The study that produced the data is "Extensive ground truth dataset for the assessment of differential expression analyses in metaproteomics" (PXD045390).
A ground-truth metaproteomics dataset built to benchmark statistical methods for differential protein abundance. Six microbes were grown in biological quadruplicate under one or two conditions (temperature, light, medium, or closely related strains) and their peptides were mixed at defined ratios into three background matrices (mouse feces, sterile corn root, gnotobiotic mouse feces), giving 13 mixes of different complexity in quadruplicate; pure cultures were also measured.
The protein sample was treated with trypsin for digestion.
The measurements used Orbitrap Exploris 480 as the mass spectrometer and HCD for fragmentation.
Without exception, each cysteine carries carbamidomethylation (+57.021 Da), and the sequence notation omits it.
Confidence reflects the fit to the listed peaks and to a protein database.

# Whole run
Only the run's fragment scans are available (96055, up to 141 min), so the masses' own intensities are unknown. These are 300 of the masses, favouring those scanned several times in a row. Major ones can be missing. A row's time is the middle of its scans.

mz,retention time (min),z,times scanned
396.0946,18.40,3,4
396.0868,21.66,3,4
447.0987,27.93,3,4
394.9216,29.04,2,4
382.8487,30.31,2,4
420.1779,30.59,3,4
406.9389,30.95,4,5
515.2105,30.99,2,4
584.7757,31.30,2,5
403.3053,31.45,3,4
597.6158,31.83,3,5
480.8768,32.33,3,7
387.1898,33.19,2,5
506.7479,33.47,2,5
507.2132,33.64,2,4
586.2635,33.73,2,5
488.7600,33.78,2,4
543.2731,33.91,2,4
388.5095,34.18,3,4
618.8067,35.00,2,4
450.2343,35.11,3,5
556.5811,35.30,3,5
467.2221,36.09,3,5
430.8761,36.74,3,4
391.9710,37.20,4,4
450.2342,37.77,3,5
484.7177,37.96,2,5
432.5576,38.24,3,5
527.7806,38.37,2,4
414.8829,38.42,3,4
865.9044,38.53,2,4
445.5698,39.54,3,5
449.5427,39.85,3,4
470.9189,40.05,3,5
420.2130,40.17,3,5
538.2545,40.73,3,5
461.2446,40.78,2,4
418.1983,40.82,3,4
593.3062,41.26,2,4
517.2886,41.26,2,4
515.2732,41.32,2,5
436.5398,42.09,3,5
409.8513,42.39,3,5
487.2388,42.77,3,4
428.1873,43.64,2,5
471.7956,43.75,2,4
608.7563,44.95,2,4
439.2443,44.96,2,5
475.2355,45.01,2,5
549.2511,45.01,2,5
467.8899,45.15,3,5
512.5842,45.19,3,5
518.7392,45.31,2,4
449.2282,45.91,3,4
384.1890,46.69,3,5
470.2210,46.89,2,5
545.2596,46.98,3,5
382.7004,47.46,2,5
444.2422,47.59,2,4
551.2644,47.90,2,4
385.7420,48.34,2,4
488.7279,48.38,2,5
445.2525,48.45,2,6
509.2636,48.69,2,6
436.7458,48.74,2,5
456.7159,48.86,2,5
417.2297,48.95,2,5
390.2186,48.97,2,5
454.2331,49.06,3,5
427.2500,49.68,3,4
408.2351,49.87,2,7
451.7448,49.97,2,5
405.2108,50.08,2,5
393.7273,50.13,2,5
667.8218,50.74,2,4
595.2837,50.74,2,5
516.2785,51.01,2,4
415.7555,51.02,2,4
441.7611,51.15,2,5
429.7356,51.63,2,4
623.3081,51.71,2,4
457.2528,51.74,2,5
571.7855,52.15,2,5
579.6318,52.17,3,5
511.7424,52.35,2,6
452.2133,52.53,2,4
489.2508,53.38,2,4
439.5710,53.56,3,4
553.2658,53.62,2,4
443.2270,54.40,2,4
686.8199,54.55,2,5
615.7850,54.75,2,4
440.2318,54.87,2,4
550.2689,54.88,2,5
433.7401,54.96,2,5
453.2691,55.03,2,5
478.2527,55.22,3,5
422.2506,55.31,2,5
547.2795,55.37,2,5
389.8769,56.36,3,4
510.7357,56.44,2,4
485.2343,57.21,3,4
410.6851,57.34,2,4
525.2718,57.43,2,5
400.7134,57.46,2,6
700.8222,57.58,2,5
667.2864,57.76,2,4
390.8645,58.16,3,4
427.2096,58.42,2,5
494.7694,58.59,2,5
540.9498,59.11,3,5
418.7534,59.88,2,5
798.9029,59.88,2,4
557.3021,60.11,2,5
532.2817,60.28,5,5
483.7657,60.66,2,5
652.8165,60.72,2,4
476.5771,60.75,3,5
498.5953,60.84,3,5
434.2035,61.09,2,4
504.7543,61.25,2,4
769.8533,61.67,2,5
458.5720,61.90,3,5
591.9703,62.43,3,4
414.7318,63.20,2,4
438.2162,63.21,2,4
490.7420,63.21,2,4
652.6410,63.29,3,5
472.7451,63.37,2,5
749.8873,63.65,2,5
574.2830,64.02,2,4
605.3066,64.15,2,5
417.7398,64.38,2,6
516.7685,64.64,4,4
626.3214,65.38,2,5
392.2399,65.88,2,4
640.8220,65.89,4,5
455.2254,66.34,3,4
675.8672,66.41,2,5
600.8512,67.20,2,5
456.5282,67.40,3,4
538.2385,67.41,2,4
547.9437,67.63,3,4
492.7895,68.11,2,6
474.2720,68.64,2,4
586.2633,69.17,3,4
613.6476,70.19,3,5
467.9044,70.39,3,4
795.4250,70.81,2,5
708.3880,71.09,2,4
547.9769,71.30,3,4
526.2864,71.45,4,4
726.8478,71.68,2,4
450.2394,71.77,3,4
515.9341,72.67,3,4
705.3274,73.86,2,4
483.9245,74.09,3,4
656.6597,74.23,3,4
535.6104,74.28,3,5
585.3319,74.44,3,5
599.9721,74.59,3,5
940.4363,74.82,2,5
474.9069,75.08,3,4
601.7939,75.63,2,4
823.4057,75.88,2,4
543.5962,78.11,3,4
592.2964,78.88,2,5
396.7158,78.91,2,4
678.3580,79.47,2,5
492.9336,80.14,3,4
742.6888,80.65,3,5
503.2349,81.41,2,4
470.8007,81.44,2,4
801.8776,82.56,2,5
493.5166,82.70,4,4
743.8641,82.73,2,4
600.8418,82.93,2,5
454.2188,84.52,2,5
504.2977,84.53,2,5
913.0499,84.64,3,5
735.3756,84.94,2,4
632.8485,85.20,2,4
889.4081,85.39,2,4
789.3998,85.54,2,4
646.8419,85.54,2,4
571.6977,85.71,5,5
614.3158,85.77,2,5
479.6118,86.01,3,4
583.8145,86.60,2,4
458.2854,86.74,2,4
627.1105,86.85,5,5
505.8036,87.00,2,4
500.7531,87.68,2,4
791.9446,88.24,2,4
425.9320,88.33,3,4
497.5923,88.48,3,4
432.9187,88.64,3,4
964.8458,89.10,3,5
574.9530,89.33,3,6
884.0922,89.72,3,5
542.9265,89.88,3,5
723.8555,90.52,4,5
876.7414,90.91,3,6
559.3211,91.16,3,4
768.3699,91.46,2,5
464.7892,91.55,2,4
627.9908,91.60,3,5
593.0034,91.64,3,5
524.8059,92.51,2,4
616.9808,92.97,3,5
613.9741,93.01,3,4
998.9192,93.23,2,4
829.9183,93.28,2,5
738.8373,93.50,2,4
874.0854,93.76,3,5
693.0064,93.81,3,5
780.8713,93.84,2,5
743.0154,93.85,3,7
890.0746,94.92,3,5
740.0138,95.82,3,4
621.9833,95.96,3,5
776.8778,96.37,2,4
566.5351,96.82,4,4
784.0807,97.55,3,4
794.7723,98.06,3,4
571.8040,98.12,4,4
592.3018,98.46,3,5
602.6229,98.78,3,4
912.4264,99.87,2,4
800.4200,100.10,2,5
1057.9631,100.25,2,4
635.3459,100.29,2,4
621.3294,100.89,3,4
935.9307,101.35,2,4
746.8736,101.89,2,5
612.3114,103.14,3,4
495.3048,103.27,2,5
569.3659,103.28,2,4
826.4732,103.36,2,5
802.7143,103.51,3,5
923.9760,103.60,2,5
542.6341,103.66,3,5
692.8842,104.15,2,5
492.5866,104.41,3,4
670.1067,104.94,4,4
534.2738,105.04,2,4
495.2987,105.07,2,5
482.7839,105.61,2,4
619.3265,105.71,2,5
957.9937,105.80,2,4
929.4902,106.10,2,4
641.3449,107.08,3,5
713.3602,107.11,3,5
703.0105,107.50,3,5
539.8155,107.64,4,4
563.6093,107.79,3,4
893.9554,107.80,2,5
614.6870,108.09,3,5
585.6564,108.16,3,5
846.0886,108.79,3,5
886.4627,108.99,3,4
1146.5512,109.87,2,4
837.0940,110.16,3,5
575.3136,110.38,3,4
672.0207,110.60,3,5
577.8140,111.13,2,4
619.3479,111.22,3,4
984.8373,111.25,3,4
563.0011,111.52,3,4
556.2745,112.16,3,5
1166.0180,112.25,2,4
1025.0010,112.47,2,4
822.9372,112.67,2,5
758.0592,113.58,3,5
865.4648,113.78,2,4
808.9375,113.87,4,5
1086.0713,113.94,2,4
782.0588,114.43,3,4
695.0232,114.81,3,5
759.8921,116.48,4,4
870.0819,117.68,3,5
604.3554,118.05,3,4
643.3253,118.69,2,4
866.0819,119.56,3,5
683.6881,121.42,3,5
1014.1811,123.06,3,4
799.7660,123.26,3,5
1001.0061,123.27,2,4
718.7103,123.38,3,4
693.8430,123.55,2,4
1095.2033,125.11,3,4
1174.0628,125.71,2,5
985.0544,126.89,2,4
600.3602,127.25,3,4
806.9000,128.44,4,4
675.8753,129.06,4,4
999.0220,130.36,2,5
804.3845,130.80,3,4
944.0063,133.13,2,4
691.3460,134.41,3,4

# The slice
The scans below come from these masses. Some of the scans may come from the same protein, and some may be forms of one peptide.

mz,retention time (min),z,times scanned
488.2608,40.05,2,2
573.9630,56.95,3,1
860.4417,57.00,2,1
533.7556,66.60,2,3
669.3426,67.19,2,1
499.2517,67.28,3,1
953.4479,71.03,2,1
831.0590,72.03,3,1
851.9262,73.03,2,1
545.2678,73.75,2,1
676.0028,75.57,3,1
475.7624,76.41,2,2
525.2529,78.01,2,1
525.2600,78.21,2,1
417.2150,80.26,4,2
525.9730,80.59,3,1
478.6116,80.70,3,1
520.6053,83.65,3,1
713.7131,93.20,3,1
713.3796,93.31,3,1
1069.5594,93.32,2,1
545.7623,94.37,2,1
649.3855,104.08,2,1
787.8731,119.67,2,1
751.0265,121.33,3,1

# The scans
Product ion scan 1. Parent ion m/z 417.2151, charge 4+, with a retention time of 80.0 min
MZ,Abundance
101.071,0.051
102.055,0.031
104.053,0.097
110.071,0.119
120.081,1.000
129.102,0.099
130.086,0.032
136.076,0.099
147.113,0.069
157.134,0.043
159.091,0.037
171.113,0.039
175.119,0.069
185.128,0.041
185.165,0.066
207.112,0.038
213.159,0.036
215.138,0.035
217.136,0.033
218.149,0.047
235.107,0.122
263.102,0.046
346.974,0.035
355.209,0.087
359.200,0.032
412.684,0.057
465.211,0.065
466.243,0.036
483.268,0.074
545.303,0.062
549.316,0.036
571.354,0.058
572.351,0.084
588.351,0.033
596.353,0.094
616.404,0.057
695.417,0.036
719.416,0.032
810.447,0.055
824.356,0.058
Rank 1: FPTEHMLDVIQHAK
How sure: 99%
Source protein: Conserved hypothetical exported protein (RL2219, Q1MH56, Rhizobium johnstonii)
What each peak is: y1+ +K 147.113, y2+ +A 218.149, y3+ +H 355.209, y4+ +Q 483.268, y5+ +I 596.353, y6+ +V 695.417, y7+ +D 810.447, y1-H2O+ 129.102, y1-NH3+ 130.086, y4-NH3+ 466.243, a2+ 217.136, VI-CO internal 185.165, VI internal 213.159, PTEH internal 465.211, immonium Q 101.071, immonium E 102.055, immonium M 104.053, immonium H 110.071, immonium F 120.081

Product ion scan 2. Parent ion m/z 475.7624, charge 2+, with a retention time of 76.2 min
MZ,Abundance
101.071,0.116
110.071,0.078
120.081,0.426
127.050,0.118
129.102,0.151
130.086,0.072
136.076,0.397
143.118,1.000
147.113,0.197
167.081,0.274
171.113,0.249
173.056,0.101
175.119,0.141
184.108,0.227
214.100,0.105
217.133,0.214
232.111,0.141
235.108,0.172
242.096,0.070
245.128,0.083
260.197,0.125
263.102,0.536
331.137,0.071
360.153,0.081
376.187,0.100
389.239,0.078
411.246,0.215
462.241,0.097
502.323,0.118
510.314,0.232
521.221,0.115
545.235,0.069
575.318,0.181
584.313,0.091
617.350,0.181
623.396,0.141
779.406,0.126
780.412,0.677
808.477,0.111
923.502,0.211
Rank 1: AVYDLELK
How sure: 98%
Source protein: Conserved hypothetical exported protein (RL2219, Q1MH56, Rhizobium johnstonii)
What each peak is: y1+ +K 147.113, y2+ +L 260.197, y3+ +E 389.239, y4+ +L 502.323, y5+ +D 617.350, y6+ +Y 780.412, b2+ +AV 171.113, y1-H2O+ 129.102, y1-NH3+ 130.086, a2+ 143.118, YDLE internal 521.221, immonium Y 136.076
Another precursor seems to contribute: QMPFDGQIVHVR/3 at m/z 476.25, with y1+ 175.119, y3+ 411.246, y4+ 510.314, y5+ 623.396, y7+ 808.477, y8+ 923.502

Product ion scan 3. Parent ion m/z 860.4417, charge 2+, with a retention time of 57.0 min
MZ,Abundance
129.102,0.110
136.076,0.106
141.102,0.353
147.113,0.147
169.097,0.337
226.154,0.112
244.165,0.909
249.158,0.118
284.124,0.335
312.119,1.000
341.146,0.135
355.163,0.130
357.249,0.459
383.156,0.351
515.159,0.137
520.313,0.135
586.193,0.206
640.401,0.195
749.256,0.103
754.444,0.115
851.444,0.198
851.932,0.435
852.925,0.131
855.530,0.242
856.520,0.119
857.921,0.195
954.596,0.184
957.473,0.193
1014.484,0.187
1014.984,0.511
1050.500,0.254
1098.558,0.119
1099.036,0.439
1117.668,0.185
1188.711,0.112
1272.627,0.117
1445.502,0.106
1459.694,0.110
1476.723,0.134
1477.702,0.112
Rank 1: QGGCEAYVSKPISVPK
How sure: 90%
Source protein: Two-component response regulator transcriptional regulatory protein (RL1729, Q1MII6, Rhizobium johnstonii)
What each peak is: y1+ +K 147.113, y2+ +P 244.165, y6+ 640.401, y8+ +SK 855.530, y9+ +V 954.596, y10+ +Y 1117.668, y11+ +A 1188.711, b14+ 1476.723, y1-H2O+ 129.102, y2-H2O+ 226.154, b5-NH3+ 515.159, b6-NH3+ 586.193, b7-NH3+ 749.256, b14-NH3+ 1459.694, parent-H2O++ 851.444, parent-NH3++ 851.932, immonium Y 136.076

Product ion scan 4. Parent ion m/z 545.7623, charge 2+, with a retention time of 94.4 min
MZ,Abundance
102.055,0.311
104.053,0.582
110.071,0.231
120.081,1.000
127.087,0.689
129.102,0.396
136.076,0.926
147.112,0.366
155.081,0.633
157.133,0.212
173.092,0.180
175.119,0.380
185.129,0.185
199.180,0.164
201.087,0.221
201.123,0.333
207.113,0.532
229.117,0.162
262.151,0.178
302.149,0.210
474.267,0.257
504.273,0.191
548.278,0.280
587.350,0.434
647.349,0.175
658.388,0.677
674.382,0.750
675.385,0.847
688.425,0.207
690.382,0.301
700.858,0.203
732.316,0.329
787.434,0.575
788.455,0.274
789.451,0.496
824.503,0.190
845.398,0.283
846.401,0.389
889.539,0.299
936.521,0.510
Rank 1: N[+0.9840]GMEALDLAR
How sure: 95%
Source protein: Two-component response regulator transcriptional regulatory protein (RL1729, Q1MII6, Rhizobium johnstonii)
What each peak is: y1+ +R 175.119, y4+ +DLA 474.267, y5+ +L 587.350, y6+ +A 658.388, y7+ +E 787.434, immonium E 102.055, immonium M 104.053

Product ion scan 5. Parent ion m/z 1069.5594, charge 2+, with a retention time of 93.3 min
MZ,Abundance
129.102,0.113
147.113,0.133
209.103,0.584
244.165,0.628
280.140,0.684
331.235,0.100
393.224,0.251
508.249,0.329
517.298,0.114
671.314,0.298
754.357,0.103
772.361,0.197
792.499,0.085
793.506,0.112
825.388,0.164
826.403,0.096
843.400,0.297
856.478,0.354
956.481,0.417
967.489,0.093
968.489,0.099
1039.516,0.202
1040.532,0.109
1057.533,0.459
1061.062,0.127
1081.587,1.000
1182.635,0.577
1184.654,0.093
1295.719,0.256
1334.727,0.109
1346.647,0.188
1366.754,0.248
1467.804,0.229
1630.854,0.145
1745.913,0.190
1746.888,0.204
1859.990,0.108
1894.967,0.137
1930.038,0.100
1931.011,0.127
Rank 1: AHAIDYTALTPQPELGEAIK
How sure: 99%
Source protein: Pyrimidine 5'-nucleotidase (RL0440, Q1MM71, Rhizobium johnstonii)
What each peak is: y1+ +K 147.113, y3+ +AI 331.235, y5+ +GE 517.298, y8+ +PEL 856.478, y10+ +PQ 1081.587, y11+ +T 1182.635, y12+ +L 1295.719, y13+ +A 1366.754, y14+ +T 1467.804, y15+ +Y 1630.854, b2+ +AH 209.103, b3+ +A 280.140, b4+ +I 393.224, b5+ +D 508.249, b6+ +Y 671.314, b7+ +T 772.361, b8+ +A 843.400, b9+ +L 956.481, b10+ +T 1057.533, y1-H2O+ 129.102, b7-H2O+ 754.357, b8-H2O+ 825.388, b10-H2O+ 1039.516

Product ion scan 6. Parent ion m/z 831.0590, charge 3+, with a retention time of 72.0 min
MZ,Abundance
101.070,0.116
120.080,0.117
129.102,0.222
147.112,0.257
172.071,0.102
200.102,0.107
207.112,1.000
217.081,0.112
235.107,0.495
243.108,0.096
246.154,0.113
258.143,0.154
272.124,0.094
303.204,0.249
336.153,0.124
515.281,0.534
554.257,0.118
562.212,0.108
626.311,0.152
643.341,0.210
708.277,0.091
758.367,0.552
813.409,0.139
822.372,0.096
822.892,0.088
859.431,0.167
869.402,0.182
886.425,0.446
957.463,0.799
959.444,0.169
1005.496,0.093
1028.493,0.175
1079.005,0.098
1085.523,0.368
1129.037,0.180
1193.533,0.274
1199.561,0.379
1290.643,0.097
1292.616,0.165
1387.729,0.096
Rank 1: SFTDEQLDKEVNGAAQDQPDGVK
How sure: 99%
Source protein: Conserved hypothetical exported protein (RL2219, Q1MH56, Rhizobium johnstonii)
What each peak is: y1+ +K 147.112, y3+ +GV 303.204, y5+ +PD 515.281, y5++ 258.143, y6+ +Q 643.341, y7+ +D 758.367, y8+ +Q 886.425, y9+ +A 957.463, y10+ +A 1028.493, y11+ +G 1085.523, y12+ +N 1199.561, y21++ 1129.037, b2+ +SF 235.107, b3+ +T 336.153, b6+ +DEQ 708.277, b10+ 1193.533, b11+ +V 1292.616, y1-H2O+ 129.102, y6-NH3+ 626.311, y8-NH3+ 869.402, b5-H2O+ 562.212, a2+ 207.112, NG internal 172.071, AQ internal 200.102, TD internal 217.081, NGA internal 243.108, DGV internal 272.124, immonium Q 101.070, immonium F 120.080

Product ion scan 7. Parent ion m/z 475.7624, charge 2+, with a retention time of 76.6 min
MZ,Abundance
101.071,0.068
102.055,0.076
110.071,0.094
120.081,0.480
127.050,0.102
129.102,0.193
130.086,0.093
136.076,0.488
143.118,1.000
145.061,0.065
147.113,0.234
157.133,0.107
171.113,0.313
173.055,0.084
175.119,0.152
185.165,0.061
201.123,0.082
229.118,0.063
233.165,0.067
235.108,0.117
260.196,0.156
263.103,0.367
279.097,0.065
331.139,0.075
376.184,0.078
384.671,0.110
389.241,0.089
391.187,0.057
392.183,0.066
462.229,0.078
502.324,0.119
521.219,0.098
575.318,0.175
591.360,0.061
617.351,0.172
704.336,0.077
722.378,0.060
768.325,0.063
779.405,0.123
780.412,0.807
Same precursor as scan 2 and at about the same time. Recurring here: scan 2's b2+, y1+, y2+, y3+, y4+, y5+ and y6+.
Rank 1: AVYDLELK
How sure: 98%
Source protein: Conserved hypothetical exported protein (RL2219, Q1MH56, Rhizobium johnstonii)
What each peak is: y1+ +K 147.113, y2+ +L 260.196, y3+ +E 389.241, y4+ +L 502.324, y5+ +D 617.351, y6+ +Y 780.412, b2+ +AV 171.113, y1-H2O+ 129.102, y1-NH3+ 130.086, a2+ 143.118, DL-CO internal 201.123, DL internal 229.118, YD internal 279.097, YDL internal 392.183, immonium E 102.055, immonium Y 136.076

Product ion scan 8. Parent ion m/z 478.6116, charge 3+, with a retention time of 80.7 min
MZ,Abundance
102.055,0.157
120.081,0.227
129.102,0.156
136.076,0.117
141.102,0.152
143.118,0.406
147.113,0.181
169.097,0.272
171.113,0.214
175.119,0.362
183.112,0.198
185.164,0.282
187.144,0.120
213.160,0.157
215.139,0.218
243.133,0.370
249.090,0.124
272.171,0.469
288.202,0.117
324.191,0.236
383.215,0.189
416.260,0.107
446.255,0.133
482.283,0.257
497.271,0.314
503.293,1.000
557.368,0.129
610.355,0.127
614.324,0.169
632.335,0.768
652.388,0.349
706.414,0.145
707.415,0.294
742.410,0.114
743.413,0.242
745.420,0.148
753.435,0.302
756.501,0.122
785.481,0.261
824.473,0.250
Rank 1: PAVSAAIATGLVAHR
How sure: 99%
Source protein: Conserved hypothetical exported protein (RL2219, Q1MH56, Rhizobium johnstonii)
What each peak is: y1+ +R 175.119, y3+ +AH 383.215, y4+ +V 482.283, y6+ +GL 652.388, y7+ +T 753.435, y8+ +A 824.473, b2+ +PA 169.097, b6+ 497.271, b7+ +I 610.355, a2+ 141.102

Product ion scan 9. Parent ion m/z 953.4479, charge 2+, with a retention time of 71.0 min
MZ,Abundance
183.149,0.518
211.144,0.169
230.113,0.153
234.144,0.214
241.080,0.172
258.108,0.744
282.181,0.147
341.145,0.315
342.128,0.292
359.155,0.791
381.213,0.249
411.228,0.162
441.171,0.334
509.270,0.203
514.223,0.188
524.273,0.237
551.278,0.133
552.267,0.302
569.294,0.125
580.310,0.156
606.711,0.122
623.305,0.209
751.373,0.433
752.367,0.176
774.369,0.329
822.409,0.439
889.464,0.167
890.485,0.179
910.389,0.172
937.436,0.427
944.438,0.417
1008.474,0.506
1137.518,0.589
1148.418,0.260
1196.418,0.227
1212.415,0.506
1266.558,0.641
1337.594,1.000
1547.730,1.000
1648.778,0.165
Rank 1: QETPIAEEADAGNAGAFSK
How sure: 99%
Source protein: Conserved hypothetical exported protein (RL2219, Q1MH56, Rhizobium johnstonii)
What each peak is: y2+ +SK 234.144, y3+ +F 381.213, y5+ +GA 509.270, y6+ +A 580.310, y8+ +GN 751.373, y9+ +A 822.409, y10+ +D 937.436, y11+ +A 1008.474, y12+ +E 1137.518, y13+ +E 1266.558, y14+ +A 1337.594, y16+ +PI 1547.730, y16++ 774.369, y17+ +T 1648.778, b2+ +QE 258.108, b3+ +T 359.155, b5+ +PI 569.294, b2-NH3+ 241.080, b3-H2O+ 341.145, b3-NH3+ 342.128, b5-H2O+ 551.278, b5-NH3+ 552.267, b6-NH3+ 623.305, a2+ 230.113, parent-H2O++ 944.438, PI-CO internal 183.149, PI internal 211.144, PIA internal 282.181

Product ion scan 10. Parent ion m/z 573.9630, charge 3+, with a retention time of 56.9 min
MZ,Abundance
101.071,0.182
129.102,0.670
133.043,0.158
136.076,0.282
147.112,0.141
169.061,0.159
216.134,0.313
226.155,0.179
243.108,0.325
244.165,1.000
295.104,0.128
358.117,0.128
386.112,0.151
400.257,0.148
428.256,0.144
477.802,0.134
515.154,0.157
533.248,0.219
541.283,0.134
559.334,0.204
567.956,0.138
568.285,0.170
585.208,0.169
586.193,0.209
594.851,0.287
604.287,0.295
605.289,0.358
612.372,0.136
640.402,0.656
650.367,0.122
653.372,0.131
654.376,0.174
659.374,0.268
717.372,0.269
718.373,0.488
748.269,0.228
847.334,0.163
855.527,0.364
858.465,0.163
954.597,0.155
The same neutral mass as scan 3, at another charge and at about the same time. The peaks in common include that scan's y1+, y2+, y6+, y8+ and y9+.
Rank 1: QGGCEAYVSKPISVPK
How sure: 99%
Source protein: Two-component response regulator transcriptional regulatory protein (RL1729, Q1MII6, Rhizobium johnstonii)
What each peak is: y1+ +K 147.112, y2+ +P 244.165, y6+ 640.402, y8+ +SK 855.527, y9+ +V 954.597, y9++ 477.802, y10++ +Y 559.334, y11++ +A 594.851, y12++ +E 659.374, b3+ +QGG 243.108, y1-H2O+ 129.102, y2-H2O+ 226.155, y12-H2O++ 650.367, b2-NH3+ 169.061, b4-NH3+ 386.112, b5-NH3+ 515.154, b6-H2O+ 585.208, b6-NH3+ 586.193, b7-H2O+ 748.269, b8-H2O+ 847.334, a1+ 101.071, parent-H2O+++ 567.956, parent-NH3+++ 568.285, SK internal 216.134, immonium C(cam) 133.043, immonium Y 136.076
Another precursor seems to contribute: VGTGIIAGGPM[+15.9949]R/2 at m/z 572.81, with y5+ 533.248, y6+ 604.287, b7+ 612.372, y7+ 717.372

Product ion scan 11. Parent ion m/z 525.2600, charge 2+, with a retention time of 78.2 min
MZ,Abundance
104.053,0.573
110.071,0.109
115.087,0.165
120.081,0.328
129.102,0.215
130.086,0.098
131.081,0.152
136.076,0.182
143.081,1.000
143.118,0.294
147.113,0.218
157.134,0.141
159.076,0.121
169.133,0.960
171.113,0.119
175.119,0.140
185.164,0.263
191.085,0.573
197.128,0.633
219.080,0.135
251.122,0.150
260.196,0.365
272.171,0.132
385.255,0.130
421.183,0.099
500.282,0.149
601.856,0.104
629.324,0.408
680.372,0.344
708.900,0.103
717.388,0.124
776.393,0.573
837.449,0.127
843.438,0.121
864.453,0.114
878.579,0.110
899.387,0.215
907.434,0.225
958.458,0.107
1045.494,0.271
Rank 1: AAMFEDLPR
How sure: 99%
Source protein: Pyrimidine 5'-nucleotidase (RL0440, Q1MM71, Rhizobium johnstonii)
What each peak is: y1+ +R 175.119, y2+ +P 272.171, y3+ +L 385.255, y4+ +D 500.282, y5+ +E 629.324, y6+ +F 776.393, y7+ +M 907.434, b2+ +AA 143.081, a2+ 115.087, immonium M 104.053, immonium F 120.081
Another precursor seems to contribute: SMPVLSDYPHADLK/3 at m/z 524.93, with y1+ 147.113, b2+ 219.080, y2+ 260.196, y6+ 680.372, y7+ 843.438, y8+ 958.458, y9+ 1045.494

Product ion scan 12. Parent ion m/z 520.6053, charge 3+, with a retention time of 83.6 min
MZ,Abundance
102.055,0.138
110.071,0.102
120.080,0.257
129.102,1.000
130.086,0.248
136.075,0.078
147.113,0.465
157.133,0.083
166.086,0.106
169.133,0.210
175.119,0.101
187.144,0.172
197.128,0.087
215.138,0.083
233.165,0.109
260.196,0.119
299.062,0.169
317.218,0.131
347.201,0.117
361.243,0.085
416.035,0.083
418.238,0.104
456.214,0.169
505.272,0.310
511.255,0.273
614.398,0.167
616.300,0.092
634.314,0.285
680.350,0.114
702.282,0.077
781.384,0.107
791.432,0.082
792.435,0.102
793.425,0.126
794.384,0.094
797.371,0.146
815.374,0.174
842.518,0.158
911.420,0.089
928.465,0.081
Rank 1: no confident match
Some peaks fit a peptide that may have been co-isolated: GWFHSSLLESAATR/3 at m/z 521.27, with y1+ 175.119, y3+ 347.201, y4+ 418.238, y5+ 505.272, y6+ 634.314, b8+ 928.465

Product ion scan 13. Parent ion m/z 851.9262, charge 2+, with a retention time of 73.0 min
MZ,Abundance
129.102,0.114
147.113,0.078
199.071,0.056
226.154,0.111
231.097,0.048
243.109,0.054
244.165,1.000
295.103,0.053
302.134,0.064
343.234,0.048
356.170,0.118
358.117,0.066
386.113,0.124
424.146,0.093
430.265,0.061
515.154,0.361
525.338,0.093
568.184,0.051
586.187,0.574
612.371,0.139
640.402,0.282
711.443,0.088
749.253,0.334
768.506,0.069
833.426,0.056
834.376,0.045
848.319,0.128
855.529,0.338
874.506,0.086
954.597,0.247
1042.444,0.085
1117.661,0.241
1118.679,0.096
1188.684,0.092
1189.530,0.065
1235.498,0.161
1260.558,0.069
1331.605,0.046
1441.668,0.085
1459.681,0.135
Compared with scan 10, the neutral mass is about 17.03 Da lighter. Shared peaks include that scan's y1+, y2+, y6+, y8+ and y9+.
Rank 1: [-17.0265]-QGGCEAYVSKPISVPK
How sure: 99%
Source protein: Two-component response regulator transcriptional regulatory protein (RL1729, Q1MII6, Rhizobium johnstonii)
What each peak is: y1+ +K 147.113, y2+ +P 244.165, y3+ +V 343.234, y4+ +S 430.265, y6+ +PI 640.402, y7+ +K 768.506, y8+ +S 855.529, y9+ +V 954.597, y10+ +Y 1117.661, y11+ +A 1188.684, b4+ 386.113, b5+ +E 515.154, b6+ +A 586.187, b7+ +Y 749.253, b8+ +V 848.319, b14+ 1459.681, y1-H2O+ 129.102, y2-H2O+ 226.154, y5-H2O+ 525.338, b6-H2O+ 568.184, b14-H2O+ 1441.668, a4+ 358.117

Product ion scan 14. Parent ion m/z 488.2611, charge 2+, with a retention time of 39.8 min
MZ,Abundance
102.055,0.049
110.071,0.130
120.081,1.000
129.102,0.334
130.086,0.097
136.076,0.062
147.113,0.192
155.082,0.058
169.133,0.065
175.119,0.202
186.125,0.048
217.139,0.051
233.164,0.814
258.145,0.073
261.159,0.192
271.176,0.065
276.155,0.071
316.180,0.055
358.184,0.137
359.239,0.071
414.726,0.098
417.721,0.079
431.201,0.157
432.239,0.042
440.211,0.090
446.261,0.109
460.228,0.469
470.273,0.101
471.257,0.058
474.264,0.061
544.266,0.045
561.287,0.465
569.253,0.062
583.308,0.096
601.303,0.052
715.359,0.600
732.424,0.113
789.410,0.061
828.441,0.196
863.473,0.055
Rank 1: not identified

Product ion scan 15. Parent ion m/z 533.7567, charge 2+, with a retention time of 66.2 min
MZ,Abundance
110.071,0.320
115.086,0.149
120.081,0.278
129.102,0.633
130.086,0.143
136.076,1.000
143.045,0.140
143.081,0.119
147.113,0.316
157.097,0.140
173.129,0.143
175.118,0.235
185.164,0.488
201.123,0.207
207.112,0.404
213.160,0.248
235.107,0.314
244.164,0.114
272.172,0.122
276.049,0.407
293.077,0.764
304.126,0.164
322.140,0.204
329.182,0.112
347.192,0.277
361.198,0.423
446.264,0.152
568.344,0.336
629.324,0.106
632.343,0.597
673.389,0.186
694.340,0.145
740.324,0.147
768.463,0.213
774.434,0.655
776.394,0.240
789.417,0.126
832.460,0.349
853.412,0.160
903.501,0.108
Rank 1: AAM[+15.9949]FEDLPR with an M+1 precursor
How sure: 80%
Source protein: Pyrimidine 5'-nucleotidase (RL0440, Q1MM71, Rhizobium johnstonii), if the peptide is right
What each peak is: y1+ +R 175.118, y2+ +P 272.172, y5+ +EDL 629.324, y6+ +F 776.394, b2+ +AA 143.081, a2+ 115.086, immonium F 120.081

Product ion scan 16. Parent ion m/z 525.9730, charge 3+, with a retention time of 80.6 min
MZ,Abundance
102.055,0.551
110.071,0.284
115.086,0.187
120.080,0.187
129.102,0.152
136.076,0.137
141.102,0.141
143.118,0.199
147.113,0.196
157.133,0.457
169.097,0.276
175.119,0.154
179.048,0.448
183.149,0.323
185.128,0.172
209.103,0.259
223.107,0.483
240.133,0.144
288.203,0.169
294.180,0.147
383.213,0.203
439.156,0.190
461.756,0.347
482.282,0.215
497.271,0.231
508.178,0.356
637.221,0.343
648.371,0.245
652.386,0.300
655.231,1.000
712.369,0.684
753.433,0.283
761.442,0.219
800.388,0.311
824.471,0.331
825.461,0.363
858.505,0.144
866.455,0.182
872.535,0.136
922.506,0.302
Relative to scan 8, the neutral mass is about 142.08 Da heavier. Recurring here: scan 8's y1+, y3+, y4+, y6+, y7+ and y8+.
Rank 1: AAPAVSAAIATGLVAHR
How sure: 99%
Source protein: Conserved hypothetical exported protein (RL2219, Q1MH56, Rhizobium johnstonii)
What each peak is: y1+ +R 175.119, y3+ +AH 383.213, y4+ +V 482.282, y6+ +GL 652.386, y7+ +T 753.433, y8+ +A 824.471, b3+ +AAP 240.133, b6+ +AVS 497.271, a2+ 115.086, immonium H 110.071

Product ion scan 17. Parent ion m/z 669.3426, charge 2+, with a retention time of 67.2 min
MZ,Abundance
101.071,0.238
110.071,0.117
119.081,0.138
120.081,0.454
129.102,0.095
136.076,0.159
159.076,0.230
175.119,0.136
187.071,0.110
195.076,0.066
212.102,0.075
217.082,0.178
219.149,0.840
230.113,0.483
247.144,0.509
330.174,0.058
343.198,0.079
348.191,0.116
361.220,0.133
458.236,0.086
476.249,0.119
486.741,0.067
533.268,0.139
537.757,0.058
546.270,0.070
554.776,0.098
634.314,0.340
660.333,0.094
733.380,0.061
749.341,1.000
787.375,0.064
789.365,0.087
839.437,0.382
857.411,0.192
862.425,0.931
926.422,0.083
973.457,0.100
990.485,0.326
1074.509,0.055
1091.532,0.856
Rank 1: FVTQIDTGDSVR
How sure: 90%
Source protein: Conserved hypothetical exported protein (RL2219, Q1MH56, Rhizobium johnstonii)
What each peak is: y1+ +R 175.119, y3+ +SV 361.220, y5+ +GD 533.268, y6+ +T 634.314, y7+ +D 749.341, y9+ +QI 990.485, y10+ +T 1091.532, y10++ 546.270, b2+ +FV 247.144, b3+ +T 348.191, b4+ +Q 476.249, b8+ 862.425, y9-NH3+ 973.457, y9-H2O++ 486.741, y10-NH3+ 1074.509, y10-NH3++ 537.757, b4-H2O+ 458.236, a2+ 219.149, parent-H2O++ 660.333, TG internal 159.076, TQ-H2O internal 212.102, DT internal 217.082, TQ internal 230.113, TQI internal 343.198, immonium Q 101.071, immonium F 120.081

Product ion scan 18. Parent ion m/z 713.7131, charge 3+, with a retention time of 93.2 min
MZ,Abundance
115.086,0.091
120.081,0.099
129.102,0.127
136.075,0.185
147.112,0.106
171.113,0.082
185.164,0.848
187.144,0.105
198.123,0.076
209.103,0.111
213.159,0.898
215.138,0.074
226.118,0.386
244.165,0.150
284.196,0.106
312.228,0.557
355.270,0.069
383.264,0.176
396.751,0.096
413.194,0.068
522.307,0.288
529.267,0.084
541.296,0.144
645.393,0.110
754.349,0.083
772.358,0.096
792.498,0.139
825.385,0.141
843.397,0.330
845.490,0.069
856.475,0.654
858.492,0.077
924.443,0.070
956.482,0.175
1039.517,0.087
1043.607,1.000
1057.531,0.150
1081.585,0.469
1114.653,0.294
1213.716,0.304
Rank 1: AHAIDYTALTPQPELGEAIK with an M+1 precursor
How sure: 90%
Source protein: Pyrimidine 5'-nucleotidase (RL0440, Q1MM71, Rhizobium johnstonii)
What each peak is: y1+ +K 147.112, y8+ 856.475, y10+ +PQ 1081.585, y10++ 541.296, b2+ +AH 209.103, b7+ 772.358, b8+ +A 843.397, b9+ +L 956.482, b10+ +T 1057.531, b10++ 529.267, y1-H2O+ 129.102, b7-H2O+ 754.349, b8-H2O+ 825.385, b8-H2O++ 413.194, b10-H2O+ 1039.517, immonium Y 136.075

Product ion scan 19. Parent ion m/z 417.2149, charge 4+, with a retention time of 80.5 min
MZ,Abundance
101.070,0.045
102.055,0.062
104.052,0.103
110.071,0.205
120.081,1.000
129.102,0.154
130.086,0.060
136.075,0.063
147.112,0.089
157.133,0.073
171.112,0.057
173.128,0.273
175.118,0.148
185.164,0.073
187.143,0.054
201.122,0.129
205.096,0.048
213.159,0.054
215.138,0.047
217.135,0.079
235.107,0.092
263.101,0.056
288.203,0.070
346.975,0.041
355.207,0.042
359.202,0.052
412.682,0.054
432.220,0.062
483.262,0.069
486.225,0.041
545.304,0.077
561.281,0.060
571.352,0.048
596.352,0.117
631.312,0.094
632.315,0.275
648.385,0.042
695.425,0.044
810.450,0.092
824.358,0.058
The same precursor as scan 1 and at about the same time. The peaks in common include that scan's y1+, y3+, y4+, y5+, y6+ and y7+.
Rank 1: FPTEHMLDVIQHAK
How sure: 90%
Source protein: Conserved hypothetical exported protein (RL2219, Q1MH56, Rhizobium johnstonii)
What each peak is: y1+ +K 147.112, y3+ +HA 355.207, y4+ +Q 483.262, y5+ +I 596.352, y6+ +V 695.425, y7+ +D 810.450, b8++ 486.225, y1-H2O+ 129.102, y1-NH3+ 130.086, y2-NH3+ 201.122, a2+ 217.135, VI-CO internal 185.164, VI internal 213.159, immonium Q 101.070, immonium E 102.055, immonium M 104.052, immonium H 110.071, immonium F 120.081

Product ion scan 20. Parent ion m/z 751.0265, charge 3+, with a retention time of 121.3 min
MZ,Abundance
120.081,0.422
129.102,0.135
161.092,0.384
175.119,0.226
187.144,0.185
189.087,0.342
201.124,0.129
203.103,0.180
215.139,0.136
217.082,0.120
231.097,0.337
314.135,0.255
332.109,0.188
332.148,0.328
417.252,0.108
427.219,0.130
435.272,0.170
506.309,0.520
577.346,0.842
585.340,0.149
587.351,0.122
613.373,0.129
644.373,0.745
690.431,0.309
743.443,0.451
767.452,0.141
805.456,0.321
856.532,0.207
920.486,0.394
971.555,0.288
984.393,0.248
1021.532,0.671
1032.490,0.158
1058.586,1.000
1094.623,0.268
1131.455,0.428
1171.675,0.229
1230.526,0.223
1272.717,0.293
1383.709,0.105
Rank 1: TSGEEDHIDFVTDDLAAFLR
How sure: 90%
Source protein: Pyrimidine 5'-nucleotidase (RL0440, Q1MM71, Rhizobium johnstonii)
What each peak is: y1+ +R 175.119, y3+ +FL 435.272, y4+ +A 506.309, y5+ +A 577.346, y6+ +L 690.431, y7+ +D 805.456, y8+ +D 920.486, y9+ +T 1021.532, b2+ +TS 189.087, b9+ 984.393, b10+ +F 1131.455, b11+ +V 1230.526, a2+ 161.092, VT internal 201.124, TD internal 217.082, TDD internal 332.109, immonium F 120.081
Another precursor seems to contribute: TETISDLVGAVLER/2 at m/z 751.90, with b2+ 231.097, b3+ 332.148, y5+ 587.351, y6+ 644.373, y7+ 743.443, y8+ 856.532, y9+ 971.555, y10+ 1058.586, y11+ 1171.675, y12+ 1272.717

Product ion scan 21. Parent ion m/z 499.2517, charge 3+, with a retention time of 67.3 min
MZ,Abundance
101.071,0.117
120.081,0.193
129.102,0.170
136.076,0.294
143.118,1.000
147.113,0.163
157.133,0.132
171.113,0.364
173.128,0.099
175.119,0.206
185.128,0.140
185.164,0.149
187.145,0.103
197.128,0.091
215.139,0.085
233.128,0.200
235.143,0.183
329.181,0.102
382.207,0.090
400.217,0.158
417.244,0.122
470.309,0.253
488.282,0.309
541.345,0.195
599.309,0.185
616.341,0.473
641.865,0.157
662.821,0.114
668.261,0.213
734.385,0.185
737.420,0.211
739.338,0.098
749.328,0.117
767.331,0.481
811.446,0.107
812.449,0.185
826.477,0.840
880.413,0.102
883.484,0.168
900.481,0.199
Rank 1: none found

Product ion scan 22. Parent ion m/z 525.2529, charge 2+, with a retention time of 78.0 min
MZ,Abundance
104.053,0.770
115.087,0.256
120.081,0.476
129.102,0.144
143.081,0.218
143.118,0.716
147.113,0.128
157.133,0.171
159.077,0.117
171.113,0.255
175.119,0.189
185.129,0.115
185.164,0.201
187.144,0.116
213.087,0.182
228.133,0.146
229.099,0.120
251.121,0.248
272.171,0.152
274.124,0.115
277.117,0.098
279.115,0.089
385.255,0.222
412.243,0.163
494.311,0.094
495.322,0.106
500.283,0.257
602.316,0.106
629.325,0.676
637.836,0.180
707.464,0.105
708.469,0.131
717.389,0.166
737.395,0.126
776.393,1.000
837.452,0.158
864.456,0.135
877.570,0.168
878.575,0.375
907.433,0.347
Same precursor as scan 11 and at about the same time. The peaks in common include scan 11's b2+, y1+, y2+, y3+, y4+, y5+, y6+ and y7+.
Rank 1: AAMFEDLPR
How sure: 90%
Source protein: Pyrimidine 5'-nucleotidase (RL0440, Q1MM71, Rhizobium johnstonii)
What each peak is: y1+ +R 175.119, y2+ +P 272.171, y3+ +L 385.255, y4+ +D 500.283, y5+ +E 629.325, y6+ +F 776.393, y7+ +M 907.433, b2+ +AA 143.081, b3+ +M 274.124, a2+ 115.087, MF-CO internal 251.121, FE internal 277.117, MF internal 279.115, immonium M 104.053, immonium F 120.081

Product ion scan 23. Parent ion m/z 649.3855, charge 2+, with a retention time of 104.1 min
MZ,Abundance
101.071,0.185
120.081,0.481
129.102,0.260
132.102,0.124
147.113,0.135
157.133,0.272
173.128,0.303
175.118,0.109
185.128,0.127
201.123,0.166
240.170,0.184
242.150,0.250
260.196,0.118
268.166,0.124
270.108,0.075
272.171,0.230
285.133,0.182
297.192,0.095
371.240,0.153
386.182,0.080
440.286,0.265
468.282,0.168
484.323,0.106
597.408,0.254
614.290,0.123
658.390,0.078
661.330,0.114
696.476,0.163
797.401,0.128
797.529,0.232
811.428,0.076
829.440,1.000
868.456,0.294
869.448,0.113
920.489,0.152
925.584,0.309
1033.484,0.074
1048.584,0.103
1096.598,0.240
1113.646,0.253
Rank 1: ALGMQTVLLVPR
How sure: 99%
Source protein: Pyrimidine 5'-nucleotidase (RL0440, Q1MM71, Rhizobium johnstonii)
What each peak is: y1+ +R 175.118, y2+ +P 272.171, y3+ +V 371.240, y4+ +L 484.323, y5+ +L 597.408, y6+ +V 696.476, y7+ +T 797.529, y8+ +Q 925.584, y10+ +GM 1113.646, b2+ +AL 185.128, b3+ +G 242.150, a2+ 157.133, immonium Q 101.071
Another precursor seems to contribute: FHTIDSQSDLDTALKDFGGQGVLK/4 at m/z 648.83, with y1+ 147.113, y2+ 260.196, b2+ 285.133, b3+ 386.182, b5+ 614.290, y7+ 658.390, y9+ 920.489, y10+ 1048.584

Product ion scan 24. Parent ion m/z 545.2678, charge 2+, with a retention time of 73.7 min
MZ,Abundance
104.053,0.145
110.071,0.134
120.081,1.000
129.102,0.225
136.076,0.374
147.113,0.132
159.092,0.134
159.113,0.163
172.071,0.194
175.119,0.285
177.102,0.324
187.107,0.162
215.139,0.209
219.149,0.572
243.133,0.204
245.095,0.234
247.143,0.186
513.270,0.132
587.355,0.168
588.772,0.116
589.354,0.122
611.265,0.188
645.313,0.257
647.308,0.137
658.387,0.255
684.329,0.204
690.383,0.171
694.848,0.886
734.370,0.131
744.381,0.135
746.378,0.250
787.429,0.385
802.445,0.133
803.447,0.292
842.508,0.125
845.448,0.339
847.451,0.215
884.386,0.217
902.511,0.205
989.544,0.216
Against scan 4, the neutral mass is about 0.99 Da lighter. Recurring here: scan 4's y1+, y5+, y6+ and y7+.
Rank 1: NGMEALDLAR
How sure: 90%
Source protein: Two-component response regulator transcriptional regulatory protein (RL1729, Q1MII6, Rhizobium johnstonii)
What each peak is: y1+ +R 175.119, y5+ 587.355, y6+ +A 658.387, y7+ +E 787.429, b2+ +NG 172.071, immonium M 104.053

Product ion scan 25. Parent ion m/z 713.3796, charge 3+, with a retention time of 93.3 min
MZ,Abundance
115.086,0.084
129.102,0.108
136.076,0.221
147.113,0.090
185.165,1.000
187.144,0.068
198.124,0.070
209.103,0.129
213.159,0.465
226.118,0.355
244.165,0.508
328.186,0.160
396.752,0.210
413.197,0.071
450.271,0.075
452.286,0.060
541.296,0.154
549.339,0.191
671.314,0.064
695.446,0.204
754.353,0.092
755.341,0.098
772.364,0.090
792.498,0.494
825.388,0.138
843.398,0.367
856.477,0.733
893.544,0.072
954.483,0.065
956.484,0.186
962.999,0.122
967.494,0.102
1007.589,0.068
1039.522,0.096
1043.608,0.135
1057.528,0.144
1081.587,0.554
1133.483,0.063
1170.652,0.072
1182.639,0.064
Same neutral mass as scan 5, in a different charge state and at about the same time. Shared peaks include scan 5's b7+, b8+, b9+, b10+, y1+, y8+, y10+ and y11+.
Rank 1: AHAIDYTALTPQPELGEAIK
How sure: 90%
Source protein: Pyrimidine 5'-nucleotidase (RL0440, Q1MM71, Rhizobium johnstonii)
What each peak is: y1+ +K 147.113, y8+ 856.477, y10+ +PQ 1081.587, y10++ 541.296, y11+ +T 1182.639, b2+ +AH 209.103, b6+ 671.314, b7+ +T 772.364, b8+ +A 843.398, b9+ +L 956.484, b10+ +T 1057.528, y1-H2O+ 129.102, b7-H2O+ 754.353, b8-H2O+ 825.388, b8-H2O++ 413.197, b10-H2O+ 1039.522, PQ-CO internal 198.124, PQ internal 226.118, immonium Y 136.076
Another precursor seems to contribute: LVDFSNKYYNTPPAIAVPK/3 at m/z 713.05, with b2+ 213.159, y2+ 244.165, b3+ 328.186, y7+ 695.446, y8+ 792.498, y9+ 893.544, y10+ 1007.589, y11+ 1170.652

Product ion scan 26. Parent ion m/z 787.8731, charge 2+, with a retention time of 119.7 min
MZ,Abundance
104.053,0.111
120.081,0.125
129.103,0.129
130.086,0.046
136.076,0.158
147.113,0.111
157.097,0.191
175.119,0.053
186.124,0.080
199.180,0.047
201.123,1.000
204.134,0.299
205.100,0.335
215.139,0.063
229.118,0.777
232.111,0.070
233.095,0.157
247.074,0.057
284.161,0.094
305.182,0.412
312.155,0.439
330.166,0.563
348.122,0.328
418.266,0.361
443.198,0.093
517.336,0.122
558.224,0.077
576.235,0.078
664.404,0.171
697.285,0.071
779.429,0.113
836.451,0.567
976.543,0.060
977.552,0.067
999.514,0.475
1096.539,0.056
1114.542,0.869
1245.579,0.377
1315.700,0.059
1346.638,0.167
Rank 1: DLTMDYGDFVLTGK
How sure: 99%
Source protein: Conserved hypothetical exported protein (RL2219, Q1MH56, Rhizobium johnstonii)
What each peak is: y1+ +K 147.113, y2+ +G 204.134, y3+ +T 305.182, y4+ +L 418.266, y5+ +V 517.336, y6+ +F 664.404, y7+ +D 779.429, y8+ +G 836.451, y9+ +Y 999.514, y10+ +D 1114.542, y11+ +M 1245.579, y12+ +T 1346.638, b2+ +DL 229.118, b3+ +T 330.166, b5+ +MD 576.235, y1-H2O+ 129.103, y1-NH3+ 130.086, y2-H2O+ 186.124, y10-H2O+ 1096.539, b3-H2O+ 312.155, b4-H2O+ 443.198, b5-H2O+ 558.224, a2+ 201.123, TM-CO internal 205.100, LT internal 215.139, TM internal 233.095, MD internal 247.074, TMD internal 348.122, immonium M 104.053, immonium F 120.081, immonium Y 136.076

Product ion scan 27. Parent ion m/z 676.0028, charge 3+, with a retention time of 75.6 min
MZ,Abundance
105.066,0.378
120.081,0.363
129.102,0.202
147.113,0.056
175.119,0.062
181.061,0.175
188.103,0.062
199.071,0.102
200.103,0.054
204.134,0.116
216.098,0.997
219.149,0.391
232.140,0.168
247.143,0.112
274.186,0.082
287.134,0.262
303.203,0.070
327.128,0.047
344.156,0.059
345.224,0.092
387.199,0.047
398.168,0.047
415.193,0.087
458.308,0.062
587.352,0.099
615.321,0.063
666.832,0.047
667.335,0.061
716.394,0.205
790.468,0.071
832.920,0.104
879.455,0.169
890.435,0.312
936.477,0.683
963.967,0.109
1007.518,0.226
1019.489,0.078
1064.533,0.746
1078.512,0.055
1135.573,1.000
Rank 1: VFDGSDDGDKSLATTTIVGK
How sure: 90%
Source protein: Conserved hypothetical exported protein (RL2219, Q1MH56, Rhizobium johnstonii)
What each peak is: y1+ +K 147.113, y2+ +G 204.134, y3+ +V 303.203, y8+ 790.468, y17++ 832.920, y18++ +D 890.435, y19++ +F 963.967, b2+ +VF 247.143, y1-H2O+ 129.102, a2+ 219.149, immonium F 120.081
Another precursor seems to contribute: SQAGAGYEELLGR/2 at m/z 675.84, with y1+ 175.119, b2+ 216.098, y2+ 232.140, b3+ 287.134, b4+ 344.156, y3+ 345.224, b5+ 415.193, y4+ 458.308, y5+ 587.352, y6+ 716.394, y7+ 879.455, y8+ 936.477, y9+ 1007.518, y10+ 1064.533, y11+ 1135.573

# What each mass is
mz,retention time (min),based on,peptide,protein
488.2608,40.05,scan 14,unknown,-
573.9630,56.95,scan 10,QGGCEAYVSKPISVPK,Two-component response regulator transcriptional regulatory protein (Q1MII6)
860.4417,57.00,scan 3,QGGCEAYVSKPISVPK,Two-component response regulator transcriptional regulatory protein (Q1MII6)
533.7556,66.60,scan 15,AAM[+15.9949]FEDLPR with an M+1 precursor (uncertain),"Pyrimidine 5'-nucleotidase (Q1MM71), if the peptide is right"
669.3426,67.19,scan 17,FVTQIDTGDSVR,Conserved hypothetical exported protein (Q1MH56)
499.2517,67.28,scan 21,unknown,-
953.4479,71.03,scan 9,QETPIAEEADAGNAGAFSK,Conserved hypothetical exported protein (Q1MH56)
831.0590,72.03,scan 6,SFTDEQLDKEVNGAAQDQPDGVK,Conserved hypothetical exported protein (Q1MH56)
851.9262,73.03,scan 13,[-17.0265]-QGGCEAYVSKPISVPK,Two-component response regulator transcriptional regulatory protein (Q1MII6)
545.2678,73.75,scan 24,NGMEALDLAR,Two-component response regulator transcriptional regulatory protein (Q1MII6)
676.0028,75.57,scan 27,VFDGSDDGDKSLATTTIVGK,Conserved hypothetical exported protein (Q1MH56)
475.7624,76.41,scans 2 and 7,AVYDLELK,Conserved hypothetical exported protein (Q1MH56)
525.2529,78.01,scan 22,AAMFEDLPR,Pyrimidine 5'-nucleotidase (Q1MM71)
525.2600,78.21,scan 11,AAMFEDLPR,Pyrimidine 5'-nucleotidase (Q1MM71)
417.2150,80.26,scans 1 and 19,FPTEHMLDVIQHAK,Conserved hypothetical exported protein (Q1MH56)
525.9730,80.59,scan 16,AAPAVSAAIATGLVAHR,Conserved hypothetical exported protein (Q1MH56)
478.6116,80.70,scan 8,PAVSAAIATGLVAHR,Conserved hypothetical exported protein (Q1MH56)
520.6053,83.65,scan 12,unknown,-
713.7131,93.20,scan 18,AHAIDYTALTPQPELGEAIK with an M+1 precursor,Pyrimidine 5'-nucleotidase (Q1MM71)
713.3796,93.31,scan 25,AHAIDYTALTPQPELGEAIK,Pyrimidine 5'-nucleotidase (Q1MM71)
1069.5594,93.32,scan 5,AHAIDYTALTPQPELGEAIK,Pyrimidine 5'-nucleotidase (Q1MM71)
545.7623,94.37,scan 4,N[+0.9840]GMEALDLAR,Two-component response regulator transcriptional regulatory protein (Q1MII6)
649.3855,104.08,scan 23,ALGMQTVLLVPR,Pyrimidine 5'-nucleotidase (Q1MM71)
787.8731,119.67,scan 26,DLTMDYGDFVLTGK,Conserved hypothetical exported protein (Q1MH56)
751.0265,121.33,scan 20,TSGEEDHIDFVTDDLAAFLR,Pyrimidine 5'-nucleotidase (Q1MM71)

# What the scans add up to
- Scans 1, 2, 6, 7, 8, 9, 16, 17, 19, 26 and 27: 9 peptides of Conserved hypothetical exported protein (RL2219, Q1MH56, Rhizobium johnstonii). These scans cover residues 21-45, 78-89, 112-134, 152-165, 175-213 and 250-263 of its 278 residues.
- Scans 3, 4, 10, 13 and 24: 2 peptides of Two-component response regulator transcriptional regulatory protein (RL1729, Q1MII6, Rhizobium johnstonii). These scans cover residues 34-43 and 96-111 of its 123 residues.
- Scans 5, 11, 18, 20, 22, 23 and 25: 4 peptides of Pyrimidine 5'-nucleotidase (RL0440, Q1MM71, Rhizobium johnstonii). These scans cover residues 90-109, 173-181, 188-199 and 212-231 of its 241 residues. Scan 15 may belong here too.